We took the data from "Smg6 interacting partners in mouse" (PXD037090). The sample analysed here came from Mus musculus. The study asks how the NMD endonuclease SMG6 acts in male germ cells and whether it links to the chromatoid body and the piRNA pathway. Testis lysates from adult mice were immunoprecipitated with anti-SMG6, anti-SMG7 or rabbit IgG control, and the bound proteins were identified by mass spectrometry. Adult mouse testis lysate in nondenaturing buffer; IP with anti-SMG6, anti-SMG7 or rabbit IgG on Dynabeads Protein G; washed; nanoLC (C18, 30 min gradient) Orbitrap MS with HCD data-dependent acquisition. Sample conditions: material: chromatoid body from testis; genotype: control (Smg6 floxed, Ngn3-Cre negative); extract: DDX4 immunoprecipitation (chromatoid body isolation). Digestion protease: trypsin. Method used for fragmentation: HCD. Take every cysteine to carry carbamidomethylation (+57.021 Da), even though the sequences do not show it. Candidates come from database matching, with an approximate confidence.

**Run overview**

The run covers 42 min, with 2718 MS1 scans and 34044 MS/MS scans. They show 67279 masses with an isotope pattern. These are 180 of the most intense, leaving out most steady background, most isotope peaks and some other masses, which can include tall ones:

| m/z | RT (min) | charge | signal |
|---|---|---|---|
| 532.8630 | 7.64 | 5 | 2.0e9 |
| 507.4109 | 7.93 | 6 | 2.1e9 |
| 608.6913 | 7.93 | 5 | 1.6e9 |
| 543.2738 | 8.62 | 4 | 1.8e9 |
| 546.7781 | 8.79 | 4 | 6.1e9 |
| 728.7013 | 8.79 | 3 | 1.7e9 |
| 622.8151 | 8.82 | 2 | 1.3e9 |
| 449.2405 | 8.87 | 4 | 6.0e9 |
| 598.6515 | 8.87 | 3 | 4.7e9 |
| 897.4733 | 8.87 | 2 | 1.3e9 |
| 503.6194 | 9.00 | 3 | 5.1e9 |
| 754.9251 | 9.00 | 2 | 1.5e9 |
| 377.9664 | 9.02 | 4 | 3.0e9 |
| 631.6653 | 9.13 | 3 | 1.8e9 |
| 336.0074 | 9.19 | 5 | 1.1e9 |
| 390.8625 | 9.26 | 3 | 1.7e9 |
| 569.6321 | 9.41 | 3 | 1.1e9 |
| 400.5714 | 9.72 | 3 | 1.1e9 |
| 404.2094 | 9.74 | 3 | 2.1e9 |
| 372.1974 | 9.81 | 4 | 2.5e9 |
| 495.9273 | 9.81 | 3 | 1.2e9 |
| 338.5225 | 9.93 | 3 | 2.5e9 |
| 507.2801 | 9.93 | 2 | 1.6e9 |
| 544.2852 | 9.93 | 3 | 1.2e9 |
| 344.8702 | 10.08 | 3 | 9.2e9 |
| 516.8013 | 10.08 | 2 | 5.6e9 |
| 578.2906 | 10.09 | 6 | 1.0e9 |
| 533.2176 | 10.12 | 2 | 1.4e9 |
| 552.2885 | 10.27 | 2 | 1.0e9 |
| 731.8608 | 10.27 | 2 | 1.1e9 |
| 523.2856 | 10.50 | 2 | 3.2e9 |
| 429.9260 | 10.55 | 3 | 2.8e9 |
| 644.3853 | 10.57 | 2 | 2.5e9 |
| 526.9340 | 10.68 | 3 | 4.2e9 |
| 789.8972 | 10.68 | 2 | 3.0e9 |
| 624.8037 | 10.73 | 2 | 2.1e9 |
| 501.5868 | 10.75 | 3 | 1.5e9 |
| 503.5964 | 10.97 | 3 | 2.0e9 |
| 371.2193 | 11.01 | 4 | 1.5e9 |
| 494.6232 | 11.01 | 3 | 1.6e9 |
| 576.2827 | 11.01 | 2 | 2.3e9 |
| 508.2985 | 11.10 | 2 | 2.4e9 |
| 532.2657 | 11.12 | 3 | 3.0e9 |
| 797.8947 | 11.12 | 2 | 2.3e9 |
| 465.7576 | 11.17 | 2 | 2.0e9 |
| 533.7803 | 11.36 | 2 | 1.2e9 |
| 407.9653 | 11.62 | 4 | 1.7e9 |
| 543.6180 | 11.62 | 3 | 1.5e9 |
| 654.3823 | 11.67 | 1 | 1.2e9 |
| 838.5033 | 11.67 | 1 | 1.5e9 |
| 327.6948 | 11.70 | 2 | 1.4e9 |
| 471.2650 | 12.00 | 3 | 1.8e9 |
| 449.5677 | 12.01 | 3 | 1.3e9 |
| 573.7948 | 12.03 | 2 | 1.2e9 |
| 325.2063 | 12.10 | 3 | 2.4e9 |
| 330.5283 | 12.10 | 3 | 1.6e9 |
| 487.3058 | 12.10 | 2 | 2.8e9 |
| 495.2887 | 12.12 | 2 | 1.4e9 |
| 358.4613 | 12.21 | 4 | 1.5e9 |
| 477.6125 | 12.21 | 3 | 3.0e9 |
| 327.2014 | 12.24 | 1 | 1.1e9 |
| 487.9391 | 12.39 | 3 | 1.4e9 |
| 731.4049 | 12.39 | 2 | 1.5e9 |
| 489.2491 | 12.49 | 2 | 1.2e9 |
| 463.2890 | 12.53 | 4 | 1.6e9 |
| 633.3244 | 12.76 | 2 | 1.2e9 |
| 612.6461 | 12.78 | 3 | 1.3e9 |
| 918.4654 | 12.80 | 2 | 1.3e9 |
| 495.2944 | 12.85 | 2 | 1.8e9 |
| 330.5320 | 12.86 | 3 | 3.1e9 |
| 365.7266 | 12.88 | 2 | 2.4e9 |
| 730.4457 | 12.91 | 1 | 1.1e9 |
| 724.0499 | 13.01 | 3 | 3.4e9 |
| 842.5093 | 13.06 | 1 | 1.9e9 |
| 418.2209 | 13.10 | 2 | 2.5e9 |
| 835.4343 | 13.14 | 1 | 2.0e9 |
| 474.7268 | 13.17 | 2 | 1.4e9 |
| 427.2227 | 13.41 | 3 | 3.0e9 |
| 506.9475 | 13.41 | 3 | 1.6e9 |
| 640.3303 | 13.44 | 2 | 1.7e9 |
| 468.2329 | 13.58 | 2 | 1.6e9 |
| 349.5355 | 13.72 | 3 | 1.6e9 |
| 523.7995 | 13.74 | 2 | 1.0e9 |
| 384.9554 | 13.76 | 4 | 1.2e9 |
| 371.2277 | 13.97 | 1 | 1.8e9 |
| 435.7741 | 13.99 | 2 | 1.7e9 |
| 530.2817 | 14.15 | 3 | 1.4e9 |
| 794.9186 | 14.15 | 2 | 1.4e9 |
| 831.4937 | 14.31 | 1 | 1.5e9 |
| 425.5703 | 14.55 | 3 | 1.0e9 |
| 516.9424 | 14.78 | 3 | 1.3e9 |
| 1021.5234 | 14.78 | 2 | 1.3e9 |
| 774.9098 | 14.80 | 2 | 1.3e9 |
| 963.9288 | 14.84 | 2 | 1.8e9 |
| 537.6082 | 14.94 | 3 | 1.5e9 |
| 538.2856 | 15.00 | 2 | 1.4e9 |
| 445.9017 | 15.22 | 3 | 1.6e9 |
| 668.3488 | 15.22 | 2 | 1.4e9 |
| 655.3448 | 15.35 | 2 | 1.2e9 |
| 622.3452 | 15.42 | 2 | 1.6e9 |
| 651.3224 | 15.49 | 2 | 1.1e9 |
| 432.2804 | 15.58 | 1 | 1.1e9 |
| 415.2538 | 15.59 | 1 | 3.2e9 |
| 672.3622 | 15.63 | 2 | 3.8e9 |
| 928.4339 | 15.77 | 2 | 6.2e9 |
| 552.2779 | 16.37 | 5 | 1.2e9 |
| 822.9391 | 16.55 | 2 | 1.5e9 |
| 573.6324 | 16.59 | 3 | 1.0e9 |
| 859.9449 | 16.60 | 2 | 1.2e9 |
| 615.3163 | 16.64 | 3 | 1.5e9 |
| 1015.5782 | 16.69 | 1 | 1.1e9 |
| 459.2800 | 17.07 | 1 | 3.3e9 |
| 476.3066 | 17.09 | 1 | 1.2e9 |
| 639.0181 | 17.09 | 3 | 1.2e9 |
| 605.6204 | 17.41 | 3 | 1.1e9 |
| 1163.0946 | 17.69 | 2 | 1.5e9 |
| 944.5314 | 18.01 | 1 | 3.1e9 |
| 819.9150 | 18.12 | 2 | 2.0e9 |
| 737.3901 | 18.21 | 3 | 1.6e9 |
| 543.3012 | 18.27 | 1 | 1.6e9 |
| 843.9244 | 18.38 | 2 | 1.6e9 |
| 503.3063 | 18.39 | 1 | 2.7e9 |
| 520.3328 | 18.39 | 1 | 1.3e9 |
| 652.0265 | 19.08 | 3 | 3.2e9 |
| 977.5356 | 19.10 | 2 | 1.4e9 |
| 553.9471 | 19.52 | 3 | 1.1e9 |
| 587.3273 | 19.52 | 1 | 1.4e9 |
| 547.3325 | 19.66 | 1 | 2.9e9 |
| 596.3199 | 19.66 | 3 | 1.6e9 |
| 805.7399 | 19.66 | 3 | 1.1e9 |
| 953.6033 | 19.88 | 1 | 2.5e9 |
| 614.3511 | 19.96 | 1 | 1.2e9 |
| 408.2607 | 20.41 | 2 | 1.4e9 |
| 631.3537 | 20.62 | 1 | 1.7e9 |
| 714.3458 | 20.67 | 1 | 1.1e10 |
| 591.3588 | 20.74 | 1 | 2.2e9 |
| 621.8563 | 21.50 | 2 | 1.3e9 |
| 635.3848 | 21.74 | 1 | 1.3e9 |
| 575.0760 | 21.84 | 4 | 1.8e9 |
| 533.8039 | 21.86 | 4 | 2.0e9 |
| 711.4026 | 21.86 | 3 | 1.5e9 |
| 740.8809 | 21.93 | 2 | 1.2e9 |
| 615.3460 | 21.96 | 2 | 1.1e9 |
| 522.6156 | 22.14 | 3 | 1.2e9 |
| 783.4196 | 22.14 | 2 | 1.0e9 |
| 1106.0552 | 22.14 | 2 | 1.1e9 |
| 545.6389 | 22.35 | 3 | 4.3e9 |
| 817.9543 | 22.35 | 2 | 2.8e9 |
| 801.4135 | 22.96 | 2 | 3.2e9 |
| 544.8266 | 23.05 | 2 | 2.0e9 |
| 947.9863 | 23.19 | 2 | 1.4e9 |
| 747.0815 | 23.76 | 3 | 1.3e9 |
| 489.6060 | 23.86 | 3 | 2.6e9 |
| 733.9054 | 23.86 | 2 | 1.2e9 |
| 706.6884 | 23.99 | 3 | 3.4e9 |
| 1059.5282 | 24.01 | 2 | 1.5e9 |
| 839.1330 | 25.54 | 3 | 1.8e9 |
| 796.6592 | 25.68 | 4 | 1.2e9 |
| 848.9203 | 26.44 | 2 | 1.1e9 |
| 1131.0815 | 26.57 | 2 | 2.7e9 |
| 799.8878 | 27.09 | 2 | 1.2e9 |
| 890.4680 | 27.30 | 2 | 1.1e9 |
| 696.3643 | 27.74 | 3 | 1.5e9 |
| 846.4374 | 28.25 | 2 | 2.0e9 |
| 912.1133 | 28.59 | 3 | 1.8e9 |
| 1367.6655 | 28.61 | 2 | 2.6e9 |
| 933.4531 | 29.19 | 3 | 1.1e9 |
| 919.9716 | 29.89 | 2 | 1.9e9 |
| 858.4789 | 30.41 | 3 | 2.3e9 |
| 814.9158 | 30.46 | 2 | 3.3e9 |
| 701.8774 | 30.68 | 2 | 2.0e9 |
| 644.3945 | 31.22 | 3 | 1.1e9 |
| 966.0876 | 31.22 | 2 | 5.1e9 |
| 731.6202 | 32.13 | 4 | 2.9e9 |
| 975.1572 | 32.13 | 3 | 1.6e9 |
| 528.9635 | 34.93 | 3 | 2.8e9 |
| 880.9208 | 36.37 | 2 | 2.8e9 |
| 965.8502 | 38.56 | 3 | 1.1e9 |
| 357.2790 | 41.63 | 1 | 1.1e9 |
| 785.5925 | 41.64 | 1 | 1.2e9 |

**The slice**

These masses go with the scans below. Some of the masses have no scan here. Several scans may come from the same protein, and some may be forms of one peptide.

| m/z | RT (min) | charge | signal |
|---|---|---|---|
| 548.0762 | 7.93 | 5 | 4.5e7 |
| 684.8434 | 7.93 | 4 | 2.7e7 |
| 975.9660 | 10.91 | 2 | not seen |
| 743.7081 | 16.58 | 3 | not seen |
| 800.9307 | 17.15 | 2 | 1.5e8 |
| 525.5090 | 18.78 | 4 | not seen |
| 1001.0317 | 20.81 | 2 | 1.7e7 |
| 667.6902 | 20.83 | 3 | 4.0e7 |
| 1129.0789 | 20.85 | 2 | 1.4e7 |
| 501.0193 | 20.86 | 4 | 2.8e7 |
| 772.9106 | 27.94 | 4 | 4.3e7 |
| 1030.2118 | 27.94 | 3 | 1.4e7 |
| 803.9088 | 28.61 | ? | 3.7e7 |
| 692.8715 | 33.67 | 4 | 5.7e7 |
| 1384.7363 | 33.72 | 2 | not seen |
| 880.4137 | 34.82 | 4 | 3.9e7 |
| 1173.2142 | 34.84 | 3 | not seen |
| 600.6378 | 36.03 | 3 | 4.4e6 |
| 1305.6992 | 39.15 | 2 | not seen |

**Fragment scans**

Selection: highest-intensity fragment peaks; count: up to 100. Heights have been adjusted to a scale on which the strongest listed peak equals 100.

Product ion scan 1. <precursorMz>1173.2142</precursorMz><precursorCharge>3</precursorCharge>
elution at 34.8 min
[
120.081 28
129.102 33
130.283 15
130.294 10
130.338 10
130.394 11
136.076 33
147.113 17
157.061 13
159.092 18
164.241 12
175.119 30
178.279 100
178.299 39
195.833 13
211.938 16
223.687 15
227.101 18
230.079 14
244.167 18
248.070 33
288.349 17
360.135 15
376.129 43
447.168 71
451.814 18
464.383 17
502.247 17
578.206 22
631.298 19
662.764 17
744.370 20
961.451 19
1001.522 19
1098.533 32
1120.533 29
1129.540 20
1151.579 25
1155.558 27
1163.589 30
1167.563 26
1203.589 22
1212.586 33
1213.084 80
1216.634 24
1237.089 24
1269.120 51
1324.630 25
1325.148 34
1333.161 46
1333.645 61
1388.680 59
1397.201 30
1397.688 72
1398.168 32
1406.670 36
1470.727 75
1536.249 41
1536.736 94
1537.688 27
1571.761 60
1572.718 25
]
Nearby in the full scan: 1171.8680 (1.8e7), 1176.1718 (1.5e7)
Ranking:
* SCQAMFQQINDSFRLGTQEYLQQLESHMK 90%
Protein: Enhancer of mRNA-decapping protein 4 (Edc4, Q3UJB9)
Annotated peaks:
* 120.081 = F immonium
* 129.102 = y(1)-H2O
* 136.076 = Y immonium
* 147.113 = y(1)
* 248.070 = b(2)
* 360.135 = internal-CQA
* 376.129 = b(3)
* 447.168 = b(4)
* 502.247 = y(4)
* 578.206 = b(5)
* 631.298 = y(5)
* 744.370 = y(6)
* 1155.558 = y(19)++
* 1203.589 = y(20)-H2O++
* 1212.586 = y(20)++
* 1213.084 = y(20)++ iso1
* 1269.120 = y(21)++
* 1324.630 = y(22)-NH3++
* 1333.161 = y(22)++
* 1388.680 = y(23)-NH3++
* 1397.201 = y(23)++
* 1470.727 = y(24)++
* 1536.249 = y(25)++
* 1571.761 = y(26)++

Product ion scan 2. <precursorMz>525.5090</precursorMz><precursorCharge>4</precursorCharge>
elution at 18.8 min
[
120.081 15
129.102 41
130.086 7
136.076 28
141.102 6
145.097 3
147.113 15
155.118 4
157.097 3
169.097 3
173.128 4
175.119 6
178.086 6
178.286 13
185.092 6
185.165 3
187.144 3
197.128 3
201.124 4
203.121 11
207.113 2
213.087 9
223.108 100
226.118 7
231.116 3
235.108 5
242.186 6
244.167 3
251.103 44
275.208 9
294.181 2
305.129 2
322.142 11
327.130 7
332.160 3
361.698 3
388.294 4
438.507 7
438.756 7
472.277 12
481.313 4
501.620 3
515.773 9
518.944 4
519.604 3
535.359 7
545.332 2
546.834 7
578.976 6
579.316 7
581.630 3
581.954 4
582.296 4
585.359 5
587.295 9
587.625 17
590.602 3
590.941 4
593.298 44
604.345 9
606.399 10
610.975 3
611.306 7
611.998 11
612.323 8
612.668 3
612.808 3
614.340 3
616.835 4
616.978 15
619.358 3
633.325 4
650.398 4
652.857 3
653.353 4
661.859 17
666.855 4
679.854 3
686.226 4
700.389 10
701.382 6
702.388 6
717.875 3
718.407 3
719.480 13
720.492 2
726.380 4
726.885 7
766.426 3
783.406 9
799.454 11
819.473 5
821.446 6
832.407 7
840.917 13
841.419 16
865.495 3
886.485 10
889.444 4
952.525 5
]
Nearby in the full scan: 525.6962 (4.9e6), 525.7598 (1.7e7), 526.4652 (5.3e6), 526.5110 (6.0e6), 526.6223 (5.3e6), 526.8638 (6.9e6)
Ranking:
* SYAPDNEDDMNKLAFLKK 99%
Protein: Transmembrane 9 superfamily member (Tm9sf5, A2AFI6)
Annotated peaks:
* 120.081 = F immonium
* 129.102 = y(1)-H2O
* 130.086 = y(1)-NH3
* 136.076 = Y immonium
* 141.102 = internal-AP-CO
* 147.113 = y(1)
* 169.097 = internal-AP
* 185.092 = internal-PD-CO
* 207.113 = internal-YA-CO
* 213.087 = internal-PD
* 223.108 = a(2)
* 235.108 = internal-YA
* 242.186 = internal-KL
* 251.103 = b(2)
* 275.208 = y(2)
* 322.142 = b(3)
* 327.130 = internal-PDN
* 332.160 = internal-YAP
* 388.294 = y(3)
* 481.313 = y(8)++
* 535.359 = y(4)
* 546.834 = y(9)++
* 593.298 = y(15)+++
* 604.345 = y(10)++
* 606.399 = y(5)
* 616.978 = y(16)+++
* 652.857 = y(11)-H2O++
* 653.353 = y(11)-NH3++
* 661.859 = y(11)++
* 686.226 = internal-PDNEDD
* 717.875 = y(12)-NH3++
* 719.480 = y(6)
* 726.380 = y(12)++
* 726.885 = y(12)++ iso1
* 783.406 = y(13)++
* 832.407 = y(14)-NH3++
* 840.917 = y(14)++
* 841.419 = y(14)++ iso1
* 889.444 = y(15)++
Another precursor seems to contribute: YSVDIPLDK/2 at m/z 525.28, with y(4) 472.277, y(5) 585.359, y(6) 700.389, y(7) 799.454, y(8) 886.485

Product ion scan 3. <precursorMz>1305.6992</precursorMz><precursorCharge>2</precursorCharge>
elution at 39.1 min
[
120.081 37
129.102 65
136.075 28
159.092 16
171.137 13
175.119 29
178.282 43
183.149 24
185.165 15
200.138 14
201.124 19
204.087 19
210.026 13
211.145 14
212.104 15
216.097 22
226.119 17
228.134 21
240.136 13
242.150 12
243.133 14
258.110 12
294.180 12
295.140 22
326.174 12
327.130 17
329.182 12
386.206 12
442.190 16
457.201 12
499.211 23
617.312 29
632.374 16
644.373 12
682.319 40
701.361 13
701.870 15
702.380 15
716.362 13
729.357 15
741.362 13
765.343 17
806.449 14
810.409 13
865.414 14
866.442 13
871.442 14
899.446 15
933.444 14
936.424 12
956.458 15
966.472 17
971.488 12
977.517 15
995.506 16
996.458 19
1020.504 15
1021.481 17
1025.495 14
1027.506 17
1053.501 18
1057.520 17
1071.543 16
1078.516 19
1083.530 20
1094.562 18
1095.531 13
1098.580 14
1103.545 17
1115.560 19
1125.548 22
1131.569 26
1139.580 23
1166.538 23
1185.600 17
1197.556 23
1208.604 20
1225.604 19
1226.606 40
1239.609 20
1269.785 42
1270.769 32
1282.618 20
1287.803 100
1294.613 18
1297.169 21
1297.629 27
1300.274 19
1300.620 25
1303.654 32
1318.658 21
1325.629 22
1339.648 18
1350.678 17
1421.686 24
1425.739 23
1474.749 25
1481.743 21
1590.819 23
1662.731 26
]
Ranking: unassigned

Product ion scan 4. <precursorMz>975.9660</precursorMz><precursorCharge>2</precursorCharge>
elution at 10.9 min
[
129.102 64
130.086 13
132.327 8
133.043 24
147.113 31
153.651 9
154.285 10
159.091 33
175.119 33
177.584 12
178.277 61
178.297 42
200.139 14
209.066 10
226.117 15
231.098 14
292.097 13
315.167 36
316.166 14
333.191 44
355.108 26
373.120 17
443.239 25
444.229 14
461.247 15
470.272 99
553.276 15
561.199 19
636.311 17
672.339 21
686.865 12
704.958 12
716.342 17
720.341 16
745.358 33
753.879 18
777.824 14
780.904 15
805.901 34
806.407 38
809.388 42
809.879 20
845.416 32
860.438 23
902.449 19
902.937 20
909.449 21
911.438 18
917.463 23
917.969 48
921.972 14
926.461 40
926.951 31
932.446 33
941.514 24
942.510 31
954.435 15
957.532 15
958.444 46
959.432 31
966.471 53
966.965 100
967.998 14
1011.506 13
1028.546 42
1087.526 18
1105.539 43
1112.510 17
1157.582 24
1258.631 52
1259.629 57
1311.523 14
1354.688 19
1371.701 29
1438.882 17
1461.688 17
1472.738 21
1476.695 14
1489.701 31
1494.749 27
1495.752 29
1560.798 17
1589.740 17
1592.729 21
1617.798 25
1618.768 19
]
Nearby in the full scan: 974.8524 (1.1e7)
Ranking:
* ETCSTLTESPRNGLQEK at M+1 90%
Protein: Enhancer of mRNA-decapping protein 4 (Edc4, Q3UJB9)
Annotated peaks:
* 129.102 = y(1)-H2O
* 130.086 = y(1)-NH3
* 133.043 = C(cam) immonium
* 147.113 = y(1)
* 231.098 = b(2)
* 373.120 = b(3)-H2O
* 561.199 = b(5)-H2O
* 941.514 = y(8)
* 942.510 = y(8) iso1
* 966.471 = parent-H2O++
* 966.965 = parent-NH3++
* 1011.506 = y(9)-NH3
* 1028.546 = y(9)
* 1157.582 = y(10)
* 1258.631 = y(11)
* 1259.629 = y(11) iso1
* 1354.688 = y(12)-NH3
* 1371.701 = y(12)

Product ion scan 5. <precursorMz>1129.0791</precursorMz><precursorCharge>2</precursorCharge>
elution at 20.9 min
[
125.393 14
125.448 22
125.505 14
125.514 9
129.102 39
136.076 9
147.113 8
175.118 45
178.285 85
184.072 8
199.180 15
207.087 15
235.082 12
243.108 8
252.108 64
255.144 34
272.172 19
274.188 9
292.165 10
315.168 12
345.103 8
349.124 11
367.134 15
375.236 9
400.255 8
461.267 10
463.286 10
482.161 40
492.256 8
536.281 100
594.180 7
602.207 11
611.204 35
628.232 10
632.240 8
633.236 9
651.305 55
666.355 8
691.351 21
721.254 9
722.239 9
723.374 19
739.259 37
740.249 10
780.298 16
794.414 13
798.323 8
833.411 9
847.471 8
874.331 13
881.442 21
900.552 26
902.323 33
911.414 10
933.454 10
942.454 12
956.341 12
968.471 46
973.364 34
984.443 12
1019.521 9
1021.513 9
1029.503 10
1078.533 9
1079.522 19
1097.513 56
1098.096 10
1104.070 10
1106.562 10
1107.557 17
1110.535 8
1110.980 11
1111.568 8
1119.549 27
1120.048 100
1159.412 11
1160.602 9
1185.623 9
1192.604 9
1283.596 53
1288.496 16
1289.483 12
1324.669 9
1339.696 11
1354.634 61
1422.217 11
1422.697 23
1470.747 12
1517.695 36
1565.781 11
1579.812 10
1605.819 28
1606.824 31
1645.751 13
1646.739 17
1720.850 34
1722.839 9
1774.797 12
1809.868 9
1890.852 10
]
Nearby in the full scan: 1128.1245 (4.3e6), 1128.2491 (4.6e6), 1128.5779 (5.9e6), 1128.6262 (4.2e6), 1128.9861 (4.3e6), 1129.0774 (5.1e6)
Ranking:
* YKRNENQLIIFADDTYPR at M+1 98%
Protein: Splicing factor 3B subunit 3 (Sf3b3, Q921M3)
Annotated peaks:
* 136.076 = Y immonium
* 175.118 = y(1)
* 255.144 = y(2)-NH3
* 272.172 = y(2)
* 292.165 = b(2)
* 536.281 = y(4)
* 651.305 = y(5)
* 691.351 = b(5)
* 794.414 = b(13)-H2O++
* 933.454 = b(7)
* 984.443 = y(8)
* 1029.503 = b(8)-NH3
* 1079.522 = y(9)-H2O
* 1097.513 = y(9)
* 1119.549 = parent-H2O++
* 1120.048 = parent-NH3++
* 1192.604 = y(10)-H2O
* 1565.781 = y(13)
* 1605.819 = b(13)
* 1606.824 = b(13) iso1
* 1720.850 = b(14)

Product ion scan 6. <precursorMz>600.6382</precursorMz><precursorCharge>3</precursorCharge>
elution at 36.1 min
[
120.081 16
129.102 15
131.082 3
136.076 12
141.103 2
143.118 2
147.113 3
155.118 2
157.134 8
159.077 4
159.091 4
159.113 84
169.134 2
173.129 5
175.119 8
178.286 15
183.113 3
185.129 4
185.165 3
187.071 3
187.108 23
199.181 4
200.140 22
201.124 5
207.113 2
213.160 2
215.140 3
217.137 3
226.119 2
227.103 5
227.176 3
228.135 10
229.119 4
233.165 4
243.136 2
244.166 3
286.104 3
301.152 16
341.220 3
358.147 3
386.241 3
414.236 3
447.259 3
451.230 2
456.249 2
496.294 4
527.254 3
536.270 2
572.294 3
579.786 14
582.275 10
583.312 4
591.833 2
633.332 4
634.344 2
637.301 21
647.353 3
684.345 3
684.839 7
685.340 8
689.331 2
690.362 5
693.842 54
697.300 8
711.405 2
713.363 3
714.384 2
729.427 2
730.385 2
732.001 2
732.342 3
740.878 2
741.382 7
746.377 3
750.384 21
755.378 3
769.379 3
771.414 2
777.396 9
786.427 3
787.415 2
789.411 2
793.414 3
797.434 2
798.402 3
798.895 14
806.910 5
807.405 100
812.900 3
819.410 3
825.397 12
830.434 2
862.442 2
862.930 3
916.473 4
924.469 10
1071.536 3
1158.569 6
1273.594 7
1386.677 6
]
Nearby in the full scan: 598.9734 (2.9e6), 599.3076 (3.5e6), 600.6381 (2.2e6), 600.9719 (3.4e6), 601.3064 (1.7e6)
Ranking:
* SVNILDSFVKDMFER 99%
Protein: H2B.W histone 2 (H2bw2, Q9DAB5)
Annotated peaks:
* 120.081 = F immonium
* 159.113 = a(2)
* 175.119 = y(1)
* 187.108 = b(2)
* 199.181 = internal-IL-CO
* 200.140 = internal-NI-CO
* 201.124 = internal-LD-CO
* 226.119 = y(3)++
* 227.176 = internal-IL
* 228.135 = internal-NI
* 229.119 = internal-LD
* 301.152 = b(3)
* 341.220 = internal-NIL
* 386.241 = a(4)
* 414.236 = b(4)
* 451.230 = y(3)
* 456.249 = internal-NILD
* 536.270 = y(8)++
* 579.786 = y(9)++
* 582.275 = y(4)
* 637.301 = y(10)++
* 684.839 = y(11)-H2O++
* 685.340 = y(11)-H2O++ iso1
* 693.842 = y(11)++
* 697.300 = y(5)
* 741.382 = y(12)-H2O++
* 750.384 = y(12)++
* 798.402 = y(13)-H2O++
* 798.895 = y(13)-NH3++
* 807.405 = y(13)++
* 825.397 = y(6)
* 924.469 = y(7)
* 1071.536 = y(8)
* 1158.569 = y(9)
* 1273.594 = y(10)
* 1386.677 = y(11)

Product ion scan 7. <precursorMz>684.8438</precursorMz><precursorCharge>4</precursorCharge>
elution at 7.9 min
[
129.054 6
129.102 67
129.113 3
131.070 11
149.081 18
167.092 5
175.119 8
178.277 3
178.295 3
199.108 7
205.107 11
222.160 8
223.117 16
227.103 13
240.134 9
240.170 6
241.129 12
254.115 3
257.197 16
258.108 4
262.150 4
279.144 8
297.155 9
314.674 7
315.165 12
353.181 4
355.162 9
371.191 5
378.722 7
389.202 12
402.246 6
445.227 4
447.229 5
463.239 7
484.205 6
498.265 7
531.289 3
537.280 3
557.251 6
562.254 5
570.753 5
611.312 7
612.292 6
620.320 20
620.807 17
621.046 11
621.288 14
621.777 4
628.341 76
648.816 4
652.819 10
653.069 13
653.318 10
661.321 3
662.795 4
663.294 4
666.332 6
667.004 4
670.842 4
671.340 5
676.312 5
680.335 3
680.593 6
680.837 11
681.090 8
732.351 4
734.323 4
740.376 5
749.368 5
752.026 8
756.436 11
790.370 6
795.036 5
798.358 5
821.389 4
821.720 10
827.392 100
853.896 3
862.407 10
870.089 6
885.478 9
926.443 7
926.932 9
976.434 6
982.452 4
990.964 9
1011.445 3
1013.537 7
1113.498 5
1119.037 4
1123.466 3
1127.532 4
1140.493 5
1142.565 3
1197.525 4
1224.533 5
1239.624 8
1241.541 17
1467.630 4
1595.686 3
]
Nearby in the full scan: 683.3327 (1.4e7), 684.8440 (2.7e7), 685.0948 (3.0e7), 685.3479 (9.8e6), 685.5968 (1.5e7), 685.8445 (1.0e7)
Ranking:
* KKPEQENREQETPEQEKPEVQR 99%
Protein: H2B.W histone 2 (H2bw2, Q9DAB5)
Annotated peaks:
* 129.102 = b(2)++
* 129.113 = R immonium
* 175.119 = y(1)
* 199.108 = internal-TP
* 227.103 = internal-PE
* 240.170 = b(2)-NH3
* 257.197 = b(2)
* 258.108 = internal-EQ
* 314.674 = y(5)++
* 355.162 = internal-PEQ
* 378.722 = y(6)++
* 402.246 = y(3)
* 484.205 = internal-PEQE
* 498.265 = y(8)-H2O++
* 531.289 = y(4)
* 611.312 = y(5)-NH3
* 620.320 = y(10)++
* 628.341 = y(5)
* 652.819 = y(21)++++
* 653.069 = y(21)++++ iso1
* 653.318 = y(21)++++ iso2
* 666.332 = y(16)+++
* 670.842 = y(11)++
* 671.340 = y(11)++ iso1
* 680.335 = parent-H2O++++
* 680.593 = parent-NH3++++
* 749.368 = b(12)++
* 752.026 = y(18)+++
* 756.436 = y(6)
* 795.036 = y(19)+++
* 827.392 = y(20)+++
* 853.896 = b(14)-NH3++
* 862.407 = b(14)++
* 870.089 = y(21)+++
* 885.478 = y(7)
* 926.443 = b(15)++
* 982.452 = b(16)-NH3++
* 990.964 = b(16)++
* 1013.537 = y(8)
* 1127.532 = y(18)++
* 1239.624 = y(10)

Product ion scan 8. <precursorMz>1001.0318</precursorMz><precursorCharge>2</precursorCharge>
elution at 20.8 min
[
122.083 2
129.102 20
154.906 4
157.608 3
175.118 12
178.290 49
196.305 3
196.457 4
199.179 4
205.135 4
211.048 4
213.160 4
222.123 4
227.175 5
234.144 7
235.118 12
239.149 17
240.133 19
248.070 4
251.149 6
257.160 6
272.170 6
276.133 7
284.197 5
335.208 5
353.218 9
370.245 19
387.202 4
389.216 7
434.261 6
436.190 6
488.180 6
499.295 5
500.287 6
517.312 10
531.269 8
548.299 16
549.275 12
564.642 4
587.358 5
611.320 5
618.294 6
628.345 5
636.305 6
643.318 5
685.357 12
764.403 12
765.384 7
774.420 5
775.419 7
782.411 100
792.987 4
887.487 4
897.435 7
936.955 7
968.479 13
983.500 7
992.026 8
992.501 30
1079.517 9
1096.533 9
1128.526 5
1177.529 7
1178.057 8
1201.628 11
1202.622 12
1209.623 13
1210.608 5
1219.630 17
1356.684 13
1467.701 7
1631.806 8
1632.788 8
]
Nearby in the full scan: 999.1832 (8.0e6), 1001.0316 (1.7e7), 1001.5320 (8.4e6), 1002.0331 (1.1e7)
Ranking:
* QKLFQFLQADPHNSLSK 99%
Protein: Enhancer of mRNA-decapping protein 4 (Edc4, Q3UJB9)
Annotated peaks:
* 129.102 = y(1)-H2O
* 234.144 = y(2)
* 235.118 = internal-PH
* 239.149 = b(2)-H2O
* 240.133 = b(2)-NH3
* 257.160 = b(2)
* 276.133 = internal-FQ
* 353.218 = b(3)-NH3
* 370.245 = b(3)
* 389.216 = internal-LFQ
* 434.261 = y(4)
* 436.190 = internal-PHNS
* 499.295 = b(4)-H2O
* 500.287 = b(4)-NH3
* 517.312 = b(4)
* 531.269 = y(5)-NH3
* 548.299 = y(5)
* 549.275 = internal-PHNSL
* 628.345 = b(5)-NH3
* 636.305 = internal-PHNSLS
* 685.357 = y(6)
* 764.403 = y(7)-H2O
* 765.384 = y(7)-NH3
* 774.420 = b(6)-H2O
* 775.419 = b(6)-NH3
* 782.411 = y(7)
* 897.435 = y(8)
* 968.479 = y(9)
* 992.026 = parent-H2O++
* 992.501 = parent-NH3++
* 1079.517 = y(10)-NH3
* 1096.533 = y(10)
* 1201.628 = b(10)-H2O
* 1202.622 = b(10)-NH3
* 1209.623 = y(11)
* 1219.630 = b(10)
* 1356.684 = y(12)
* 1467.701 = y(13)-NH3
* 1631.806 = y(14)

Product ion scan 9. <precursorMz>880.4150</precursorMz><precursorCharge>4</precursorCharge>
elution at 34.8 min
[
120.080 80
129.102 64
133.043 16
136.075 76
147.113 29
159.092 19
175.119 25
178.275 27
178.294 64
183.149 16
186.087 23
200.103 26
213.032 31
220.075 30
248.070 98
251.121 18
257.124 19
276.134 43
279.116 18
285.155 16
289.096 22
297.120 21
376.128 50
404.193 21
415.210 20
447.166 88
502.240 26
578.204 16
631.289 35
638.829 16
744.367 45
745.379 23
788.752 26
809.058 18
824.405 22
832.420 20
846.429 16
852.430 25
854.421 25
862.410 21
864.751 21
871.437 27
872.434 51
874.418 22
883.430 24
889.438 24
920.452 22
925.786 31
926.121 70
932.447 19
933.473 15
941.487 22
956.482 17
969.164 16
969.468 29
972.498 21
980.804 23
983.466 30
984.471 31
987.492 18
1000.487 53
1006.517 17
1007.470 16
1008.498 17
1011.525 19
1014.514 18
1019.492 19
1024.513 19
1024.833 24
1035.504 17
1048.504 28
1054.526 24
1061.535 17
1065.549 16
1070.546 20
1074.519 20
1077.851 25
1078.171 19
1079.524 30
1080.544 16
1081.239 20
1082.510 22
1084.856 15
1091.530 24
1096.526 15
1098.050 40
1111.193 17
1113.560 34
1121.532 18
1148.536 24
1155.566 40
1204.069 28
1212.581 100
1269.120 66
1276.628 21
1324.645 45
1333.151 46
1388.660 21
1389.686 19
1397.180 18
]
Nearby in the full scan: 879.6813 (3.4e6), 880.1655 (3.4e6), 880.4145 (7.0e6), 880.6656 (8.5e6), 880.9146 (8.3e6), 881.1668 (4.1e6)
Ranking:
* SCQAMFQQINDSFRLGTQEYLQQLESHMK at M+1 99%
Protein: Enhancer of mRNA-decapping protein 4 (Edc4, Q3UJB9)
Annotated peaks:
* 120.080 = F immonium
* 129.102 = y(1)-H2O
* 133.043 = C(cam) immonium
* 136.075 = Y immonium
* 147.113 = y(1)
* 200.103 = internal-QA
* 220.075 = a(2)
* 248.070 = b(2)
* 251.121 = internal-MF-CO
* 257.124 = internal-QQ
* 276.134 = internal-FQ
* 279.116 = internal-MF
* 289.096 = internal-CQ
* 376.128 = b(3)
* 404.193 = internal-FQQ
* 415.210 = y(3)
* 447.166 = b(4)
* 502.240 = y(4)
* 578.204 = b(5)
* 631.289 = y(5)
* 638.829 = y(10)++
* 744.367 = y(6)
* 846.429 = y(21)+++
* 854.421 = y(7)-H2O
* 872.434 = y(7)
* 972.498 = y(16)-NH3++
* 980.804 = y(24)+++
* 983.466 = y(8)-NH3
* 984.471 = y(8)-NH3 iso1
* 1000.487 = y(8)
* 1054.526 = y(17)++
* 1096.526 = y(9)-NH3
* 1098.050 = y(18)++
* 1113.560 = y(9)
* 1155.566 = y(19)++
* 1204.069 = y(20)-NH3++
* 1212.581 = y(20)++
* 1269.120 = y(21)++
* 1276.628 = y(10)
* 1324.645 = y(22)-NH3++
* 1333.151 = y(22)++
* 1388.660 = y(11)-NH3
* 1397.180 = y(23)++

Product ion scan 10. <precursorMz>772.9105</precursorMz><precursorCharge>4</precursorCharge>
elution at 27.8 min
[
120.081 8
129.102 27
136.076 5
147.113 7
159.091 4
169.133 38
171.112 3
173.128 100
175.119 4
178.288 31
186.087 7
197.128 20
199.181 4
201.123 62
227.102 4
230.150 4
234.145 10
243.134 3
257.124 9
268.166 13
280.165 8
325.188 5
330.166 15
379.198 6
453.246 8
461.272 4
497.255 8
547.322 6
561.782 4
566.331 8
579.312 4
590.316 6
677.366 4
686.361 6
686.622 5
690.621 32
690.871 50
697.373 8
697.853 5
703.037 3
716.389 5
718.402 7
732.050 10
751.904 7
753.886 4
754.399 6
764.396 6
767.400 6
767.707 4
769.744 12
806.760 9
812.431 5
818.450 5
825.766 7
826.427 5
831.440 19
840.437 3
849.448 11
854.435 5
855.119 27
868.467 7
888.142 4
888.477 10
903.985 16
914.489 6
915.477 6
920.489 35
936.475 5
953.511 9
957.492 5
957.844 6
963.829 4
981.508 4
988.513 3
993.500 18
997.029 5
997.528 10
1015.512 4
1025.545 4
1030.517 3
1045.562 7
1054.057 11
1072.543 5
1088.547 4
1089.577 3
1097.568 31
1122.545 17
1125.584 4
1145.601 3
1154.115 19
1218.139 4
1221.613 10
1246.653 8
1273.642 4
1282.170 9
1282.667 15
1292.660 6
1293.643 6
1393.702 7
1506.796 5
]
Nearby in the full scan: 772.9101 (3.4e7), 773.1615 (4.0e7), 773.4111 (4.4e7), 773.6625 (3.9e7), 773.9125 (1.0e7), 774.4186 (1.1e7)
Ranking:
* SLEPVAGQLSNSVATKLTAVEGSMKENISK 99%
Protein: Enhancer of mRNA-decapping protein 4 (Edc4, Q3UJB9)
Annotated peaks:
* 129.102 = y(1)-H2O
* 147.113 = y(1)
* 169.133 = internal-PV-CO
* 171.112 = internal-VA
* 173.128 = a(2)
* 186.087 = internal-GQ
* 197.128 = internal-PV
* 201.123 = b(2)
* 227.102 = internal-EP
* 230.150 = internal-TK
* 234.145 = y(2)
* 243.134 = internal-LE
* 257.124 = internal-AGQ
* 268.166 = internal-PVA
* 325.188 = internal-PVAG
* 330.166 = b(3)
* 453.246 = internal-PVAGQ
* 461.272 = y(4)
* 497.255 = y(9)++
* 561.782 = y(10)++
* 566.331 = internal-PVAGQL
* 579.312 = y(16)+++
* 590.316 = y(5)
* 690.621 = y(27)++++
* 690.871 = y(27)++++ iso1
* 703.037 = y(20)+++
* 718.402 = y(6)
* 732.050 = y(21)+++
* 753.886 = y(14)++
* 764.396 = b(8)-H2O
* 769.744 = y(22)+++
* 812.431 = y(23)+++
* 831.440 = y(24)+++
* 849.448 = y(7)
* 855.119 = y(25)+++
* 868.467 = y(16)++
* 888.142 = y(26)+++
* 888.477 = y(26)+++ iso1
* 903.985 = y(17)++
* 920.489 = y(27)+++
* 936.475 = y(8)
* 953.511 = y(18)++
* 981.508 = b(29)+++
* 988.513 = y(19)-NH3++
* 993.500 = y(9)
* 997.029 = y(19)++
* 997.528 = y(19)++ iso1
* 1054.057 = y(20)++
* 1097.568 = y(21)++
* 1122.545 = y(10)
* 1145.601 = y(22)-NH3++
* 1154.115 = y(22)++
* 1218.139 = y(23)++
* 1221.613 = y(11)
* 1246.653 = y(24)++
* 1282.170 = y(25)++
* 1282.667 = b(13)
* 1292.660 = y(12)
* 1393.702 = y(13)
* 1506.796 = y(14)

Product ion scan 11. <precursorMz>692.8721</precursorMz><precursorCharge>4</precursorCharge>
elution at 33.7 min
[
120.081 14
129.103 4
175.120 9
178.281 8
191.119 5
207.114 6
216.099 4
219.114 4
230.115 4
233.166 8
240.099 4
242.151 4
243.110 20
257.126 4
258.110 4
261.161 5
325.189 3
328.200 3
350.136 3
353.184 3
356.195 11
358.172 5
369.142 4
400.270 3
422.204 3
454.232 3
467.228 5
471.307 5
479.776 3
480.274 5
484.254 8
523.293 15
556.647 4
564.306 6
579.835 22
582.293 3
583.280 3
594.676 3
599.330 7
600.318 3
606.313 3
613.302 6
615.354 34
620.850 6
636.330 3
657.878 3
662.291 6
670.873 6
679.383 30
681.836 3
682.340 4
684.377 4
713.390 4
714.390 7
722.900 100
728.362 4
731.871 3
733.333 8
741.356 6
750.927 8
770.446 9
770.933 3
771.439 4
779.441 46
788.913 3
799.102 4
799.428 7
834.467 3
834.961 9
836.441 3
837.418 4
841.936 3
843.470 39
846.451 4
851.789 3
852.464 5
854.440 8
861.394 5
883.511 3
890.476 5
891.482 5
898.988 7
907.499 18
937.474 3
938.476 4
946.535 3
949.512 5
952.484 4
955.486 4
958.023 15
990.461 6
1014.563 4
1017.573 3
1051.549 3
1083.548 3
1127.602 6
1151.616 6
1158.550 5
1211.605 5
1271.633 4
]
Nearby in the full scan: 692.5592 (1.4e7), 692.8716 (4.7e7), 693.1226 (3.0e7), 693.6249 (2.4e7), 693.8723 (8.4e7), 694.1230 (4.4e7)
Ranking:
* GGQLQEQLTQQLSQALSSAVAGRLER 99%
Protein: Enhancer of mRNA-decapping protein 4 (Edc4, Q3UJB9)
Annotated peaks:
* 175.120 = y(1)
* 216.099 = internal-SQ
* 230.115 = internal-TQ
* 240.099 = internal-QE-H2O
* 242.151 = internal-QL
* 243.110 = b(3)
* 257.126 = internal-QQ
* 258.110 = internal-QE
* 328.200 = a(4)
* 356.195 = b(4)
* 358.172 = internal-TQQ
* 467.228 = b(5)-NH3
* 479.776 = y(9)++
* 484.254 = b(5)
* 523.293 = y(10)++
* 579.835 = y(11)++
* 613.302 = b(6)
* 615.354 = y(12)++
* 670.873 = y(13)-NH3++
* 679.383 = y(13)++
* 684.377 = y(6)-NH3
* 714.390 = y(14)-NH3++
* 722.900 = y(14)++
* 741.356 = b(7)
* 770.933 = y(15)-NH3++
* 771.439 = y(15)-NH3++ iso1
* 779.441 = y(15)++
* 834.467 = y(16)-H2O++
* 834.961 = y(16)-NH3++
* 837.418 = b(8)-NH3
* 843.470 = y(16)++
* 854.440 = b(8)
* 898.988 = y(17)-NH3++
* 907.499 = y(17)++
* 937.474 = b(9)-H2O
* 949.512 = y(18)-NH3++
* 955.486 = b(9)
* 958.023 = y(18)++
* 1014.563 = y(19)++
* 1083.548 = b(10)
* 1211.605 = b(11)
Another precursor seems to contribute: AFEEAEKNAPAIIFIDELDAIAPKR/4 at m/z 693.62, with b(2) 219.114, y(3) 400.270, y(4) 471.307, b(9) 990.461, y(10) 1127.602, b(11) 1158.550, b(12) 1271.633

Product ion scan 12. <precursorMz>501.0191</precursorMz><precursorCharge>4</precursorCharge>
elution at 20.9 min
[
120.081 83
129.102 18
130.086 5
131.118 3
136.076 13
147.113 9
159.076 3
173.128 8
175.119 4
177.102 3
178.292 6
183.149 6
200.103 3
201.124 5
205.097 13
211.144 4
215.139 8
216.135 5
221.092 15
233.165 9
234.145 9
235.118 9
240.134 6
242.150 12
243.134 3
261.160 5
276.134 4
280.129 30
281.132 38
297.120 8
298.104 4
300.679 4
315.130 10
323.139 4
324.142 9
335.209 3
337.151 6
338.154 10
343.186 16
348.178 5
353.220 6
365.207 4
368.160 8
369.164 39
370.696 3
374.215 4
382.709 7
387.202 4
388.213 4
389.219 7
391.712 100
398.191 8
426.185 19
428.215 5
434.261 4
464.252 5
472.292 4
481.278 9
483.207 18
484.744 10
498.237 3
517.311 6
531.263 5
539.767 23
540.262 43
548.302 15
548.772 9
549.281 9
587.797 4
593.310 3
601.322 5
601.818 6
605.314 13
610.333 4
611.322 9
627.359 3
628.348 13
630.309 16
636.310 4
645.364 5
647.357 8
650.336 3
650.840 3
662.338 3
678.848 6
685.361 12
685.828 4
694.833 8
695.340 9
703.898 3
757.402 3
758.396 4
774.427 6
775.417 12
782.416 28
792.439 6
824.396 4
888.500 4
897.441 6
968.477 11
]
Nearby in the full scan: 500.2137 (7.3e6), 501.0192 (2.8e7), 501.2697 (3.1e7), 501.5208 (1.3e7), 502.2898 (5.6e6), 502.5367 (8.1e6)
The same neutral mass as scan 8, in a different charge state and at about the same time. Shared peaks include that scan's b(4), y(2), y(4), y(5), y(6), y(7), y(8) and y(9).
Ranking:
* QKLFQFLQADPHNSLSK 99%
Protein: Enhancer of mRNA-decapping protein 4 (Edc4, Q3UJB9)
Annotated peaks:
* 120.081 = b(2)-H2O++
* 129.102 = y(1)-H2O
* 130.086 = y(1)-NH3
* 147.113 = y(1)
* 173.128 = internal-SL-CO
* 200.103 = internal-QA
* 201.124 = internal-SL
* 216.135 = y(2)-H2O
* 233.165 = internal-LF-CO
* 234.145 = y(2)
* 235.118 = internal-PH
* 240.134 = b(2)-NH3
* 242.150 = internal-LQ
* 261.160 = internal-LF
* 276.134 = internal-FQ
* 315.130 = internal-QAD
* 343.186 = y(6)++
* 353.220 = b(3)-NH3
* 382.709 = y(7)-H2O++
* 388.213 = b(6)-NH3++
* 389.219 = internal-LFQ
* 391.712 = y(7)++
* 428.215 = internal-LQAD
* 434.261 = y(4)
* 484.744 = y(9)++
* 517.311 = b(4)
* 539.767 = y(10)-H2O++
* 540.262 = y(10)-NH3++
* 548.302 = y(5)
* 548.772 = y(10)++
* 549.281 = internal-PHNSL
* 601.322 = b(10)-H2O++
* 601.818 = b(10)-NH3++
* 605.314 = y(11)++
* 610.333 = b(10)++
* 627.359 = b(5)-H2O
* 628.348 = b(5)-NH3
* 636.310 = internal-PHNSLS
* 645.364 = b(5)
* 650.336 = b(11)-NH3++
* 650.840 = b(11)-NH3++ iso1
* 678.848 = y(12)++
* 685.361 = y(6)
* 774.427 = b(6)-H2O
* 775.417 = b(6)-NH3
* 782.416 = y(7)
* 792.439 = b(6)
* 888.500 = b(7)-NH3
* 897.441 = y(8)
* 968.477 = y(9)

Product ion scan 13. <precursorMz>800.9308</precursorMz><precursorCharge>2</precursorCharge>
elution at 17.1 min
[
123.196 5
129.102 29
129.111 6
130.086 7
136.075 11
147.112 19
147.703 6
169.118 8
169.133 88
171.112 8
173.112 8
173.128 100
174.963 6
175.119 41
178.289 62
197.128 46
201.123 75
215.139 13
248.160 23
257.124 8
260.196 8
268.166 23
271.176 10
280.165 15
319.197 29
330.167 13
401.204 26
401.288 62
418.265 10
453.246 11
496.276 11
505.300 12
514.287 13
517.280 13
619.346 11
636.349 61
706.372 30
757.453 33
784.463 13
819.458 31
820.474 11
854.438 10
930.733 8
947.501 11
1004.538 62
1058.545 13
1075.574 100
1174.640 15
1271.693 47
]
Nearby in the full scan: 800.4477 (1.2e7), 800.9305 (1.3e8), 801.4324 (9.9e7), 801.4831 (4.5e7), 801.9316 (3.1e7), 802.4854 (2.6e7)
Against scan 10, the neutral mass is about 1487.77 Da lighter. Shared peaks include scan 10's b(2), b(3) and y(1).
Ranking:
* SLEPVAGQLSNSVATK 99%
Protein: Enhancer of mRNA-decapping protein 4 (Edc4, Q3UJB9)
Annotated peaks:
* 129.102 = y(1)-H2O
* 130.086 = y(1)-NH3
* 147.112 = y(1)
* 169.133 = internal-PV-CO
* 171.112 = internal-VA
* 173.128 = a(2)
* 197.128 = internal-PV
* 201.123 = b(2)
* 248.160 = y(2)
* 257.124 = internal-AGQ
* 268.166 = internal-PVA
* 319.197 = y(3)
* 330.167 = b(3)
* 418.265 = y(4)
* 453.246 = internal-PVAGQ
* 505.300 = y(5)
* 619.346 = y(6)
* 636.349 = y(13)++
* 706.372 = y(7)
* 819.458 = y(8)
* 1004.538 = y(10)
* 1058.545 = y(11)-NH3
* 1075.574 = y(11)
* 1174.640 = y(12)
* 1271.693 = y(13)

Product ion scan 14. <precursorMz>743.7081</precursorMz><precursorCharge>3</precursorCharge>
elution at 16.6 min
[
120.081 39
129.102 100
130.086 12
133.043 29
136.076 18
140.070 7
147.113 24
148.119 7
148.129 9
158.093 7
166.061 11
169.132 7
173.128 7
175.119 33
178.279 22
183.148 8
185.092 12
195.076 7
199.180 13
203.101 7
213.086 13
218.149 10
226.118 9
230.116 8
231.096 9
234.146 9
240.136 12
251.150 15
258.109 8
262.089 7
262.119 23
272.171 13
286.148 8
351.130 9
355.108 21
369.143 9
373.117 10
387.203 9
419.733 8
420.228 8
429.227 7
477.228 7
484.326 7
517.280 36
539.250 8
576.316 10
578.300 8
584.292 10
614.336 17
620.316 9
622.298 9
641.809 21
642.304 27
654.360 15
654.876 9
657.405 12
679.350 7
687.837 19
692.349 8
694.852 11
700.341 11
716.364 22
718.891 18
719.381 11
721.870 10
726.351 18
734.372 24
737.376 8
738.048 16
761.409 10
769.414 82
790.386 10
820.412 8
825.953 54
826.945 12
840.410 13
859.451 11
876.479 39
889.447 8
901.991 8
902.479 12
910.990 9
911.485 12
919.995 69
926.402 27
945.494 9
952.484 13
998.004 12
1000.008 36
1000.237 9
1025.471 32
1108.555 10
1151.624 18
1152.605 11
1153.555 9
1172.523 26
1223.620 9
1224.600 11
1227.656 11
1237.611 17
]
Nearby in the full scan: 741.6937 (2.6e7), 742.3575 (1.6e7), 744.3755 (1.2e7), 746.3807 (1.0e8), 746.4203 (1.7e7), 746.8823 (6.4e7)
Ranking:
* ETCSTLTERPPYHLLQQR 99%
Protein: a variant or close relative of Enhancer of mRNA-decapping protein 4 (Edc4, Q3UJB9)
Annotated peaks:
* 133.043 = C(cam) immonium
* 136.076 = Y immonium
* 158.093 = y(1)-NH3
* 175.119 = y(1)
* 203.101 = a(2)
* 213.086 = b(2)-H2O
* 231.096 = b(2)
* 286.148 = y(2)-NH3
* 373.117 = b(3)-H2O
* 576.316 = y(9)++
* 654.360 = y(10)++
* 657.405 = y(5)
* 718.891 = y(11)++
* 769.414 = y(12)++
* 825.953 = y(13)++
* 876.479 = y(14)++
* 910.990 = y(15)-H2O++
* 911.485 = y(15)-NH3++
* 919.995 = y(15)++
* 1000.008 = y(16)++
* 1151.624 = y(9)

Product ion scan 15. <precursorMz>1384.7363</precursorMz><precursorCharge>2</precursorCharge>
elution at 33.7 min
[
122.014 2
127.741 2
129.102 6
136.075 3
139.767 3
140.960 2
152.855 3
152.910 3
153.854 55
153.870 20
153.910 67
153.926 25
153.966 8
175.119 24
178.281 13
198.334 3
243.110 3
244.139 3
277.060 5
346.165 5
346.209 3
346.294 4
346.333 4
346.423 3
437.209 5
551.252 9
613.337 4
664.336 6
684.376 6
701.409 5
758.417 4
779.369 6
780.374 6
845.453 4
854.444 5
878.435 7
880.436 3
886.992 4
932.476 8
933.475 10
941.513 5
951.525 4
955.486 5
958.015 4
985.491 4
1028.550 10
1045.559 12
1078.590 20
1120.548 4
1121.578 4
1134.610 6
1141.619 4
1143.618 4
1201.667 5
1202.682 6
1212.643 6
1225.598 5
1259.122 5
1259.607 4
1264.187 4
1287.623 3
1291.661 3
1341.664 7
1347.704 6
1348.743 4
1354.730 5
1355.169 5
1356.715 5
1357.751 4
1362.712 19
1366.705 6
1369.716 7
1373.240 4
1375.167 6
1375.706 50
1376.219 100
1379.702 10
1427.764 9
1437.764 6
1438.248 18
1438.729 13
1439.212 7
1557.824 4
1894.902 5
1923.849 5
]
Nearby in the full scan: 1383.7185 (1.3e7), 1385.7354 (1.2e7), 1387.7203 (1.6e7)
The same neutral mass as scan 11, at another charge and at about the same time. The peaks in common include scan 11's b(3), b(8), b(9), y(1) and y(18)++.
Ranking:
* GGQLQEQLTQQLSQALSSAVAGRLER 90%
Protein: Enhancer of mRNA-decapping protein 4 (Edc4, Q3UJB9)
Annotated peaks:
* 175.119 = y(1)
* 243.110 = b(3)
* 613.337 = y(5)-NH3
* 684.376 = y(6)-NH3
* 701.409 = y(6)
* 854.444 = b(8)
* 941.513 = y(9)-NH3
* 955.486 = b(9)
* 958.015 = y(18)++
* 1028.550 = y(10)-NH3
* 1045.559 = y(10)
* 1078.590 = y(20)++
* 1134.610 = y(21)-NH3++
* 1141.619 = y(11)-NH3
* 1347.704 = y(25)-NH3++
* 1357.751 = y(13)
* 1375.706 = parent-H2O++
* 1376.219 = parent-NH3++
* 1427.764 = y(14)-NH3

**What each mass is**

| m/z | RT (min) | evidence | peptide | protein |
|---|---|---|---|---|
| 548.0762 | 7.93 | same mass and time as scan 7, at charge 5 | KKPEQENREQETPEQEKPEVQR | H2bw2 |
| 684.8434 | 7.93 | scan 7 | KKPEQENREQETPEQEKPEVQR | H2bw2 |
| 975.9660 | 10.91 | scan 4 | ETCSTLTESPRNGLQEK at M+1 | Edc4 |
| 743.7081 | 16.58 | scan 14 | ETCSTLTERPPYHLLQQR | a variant or close relative of Edc4 |
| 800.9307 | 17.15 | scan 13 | SLEPVAGQLSNSVATK | Edc4 |
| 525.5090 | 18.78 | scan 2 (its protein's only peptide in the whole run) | SYAPDNEDDMNKLAFLKK | Tm9sf5 (rests on one peptide) |
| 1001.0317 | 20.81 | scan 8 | QKLFQFLQADPHNSLSK | Edc4 |
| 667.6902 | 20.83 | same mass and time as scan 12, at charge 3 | QKLFQFLQADPHNSLSK | Edc4 |
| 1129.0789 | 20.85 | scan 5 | YKRNENQLIIFADDTYPR at M+1 | Sf3b3 |
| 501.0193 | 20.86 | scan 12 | QKLFQFLQADPHNSLSK | Edc4 |
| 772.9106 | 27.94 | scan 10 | SLEPVAGQLSNSVATKLTAVEGSMKENISK | Edc4 |
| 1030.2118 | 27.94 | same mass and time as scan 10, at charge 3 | SLEPVAGQLSNSVATKLTAVEGSMKENISK | Edc4 |
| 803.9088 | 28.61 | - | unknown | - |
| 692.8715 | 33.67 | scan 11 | GGQLQEQLTQQLSQALSSAVAGRLER | Edc4 |
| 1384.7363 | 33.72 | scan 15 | GGQLQEQLTQQLSQALSSAVAGRLER | Edc4 |
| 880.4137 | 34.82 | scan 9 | SCQAMFQQINDSFRLGTQEYLQQLESHMK at M+1 | Edc4 |
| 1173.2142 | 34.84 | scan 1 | SCQAMFQQINDSFRLGTQEYLQQLESHMK | Edc4 |
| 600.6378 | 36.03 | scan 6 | SVNILDSFVKDMFER | H2bw2 |
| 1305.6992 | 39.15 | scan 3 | unknown | - |

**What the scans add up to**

- Scans 1, 4, 8, 9, 10, 11, 12, 13, 14 and 15: 7 peptides of Enhancer of mRNA-decapping protein 4 (Edc4, Q3UJB9) or of its close relatives.
- Scans 6 and 7: 2 peptides of H2B.W histone 2 (H2bw2, Q9DAB5). These scans cover residues 90-111 and 157-171 of its 224 residues.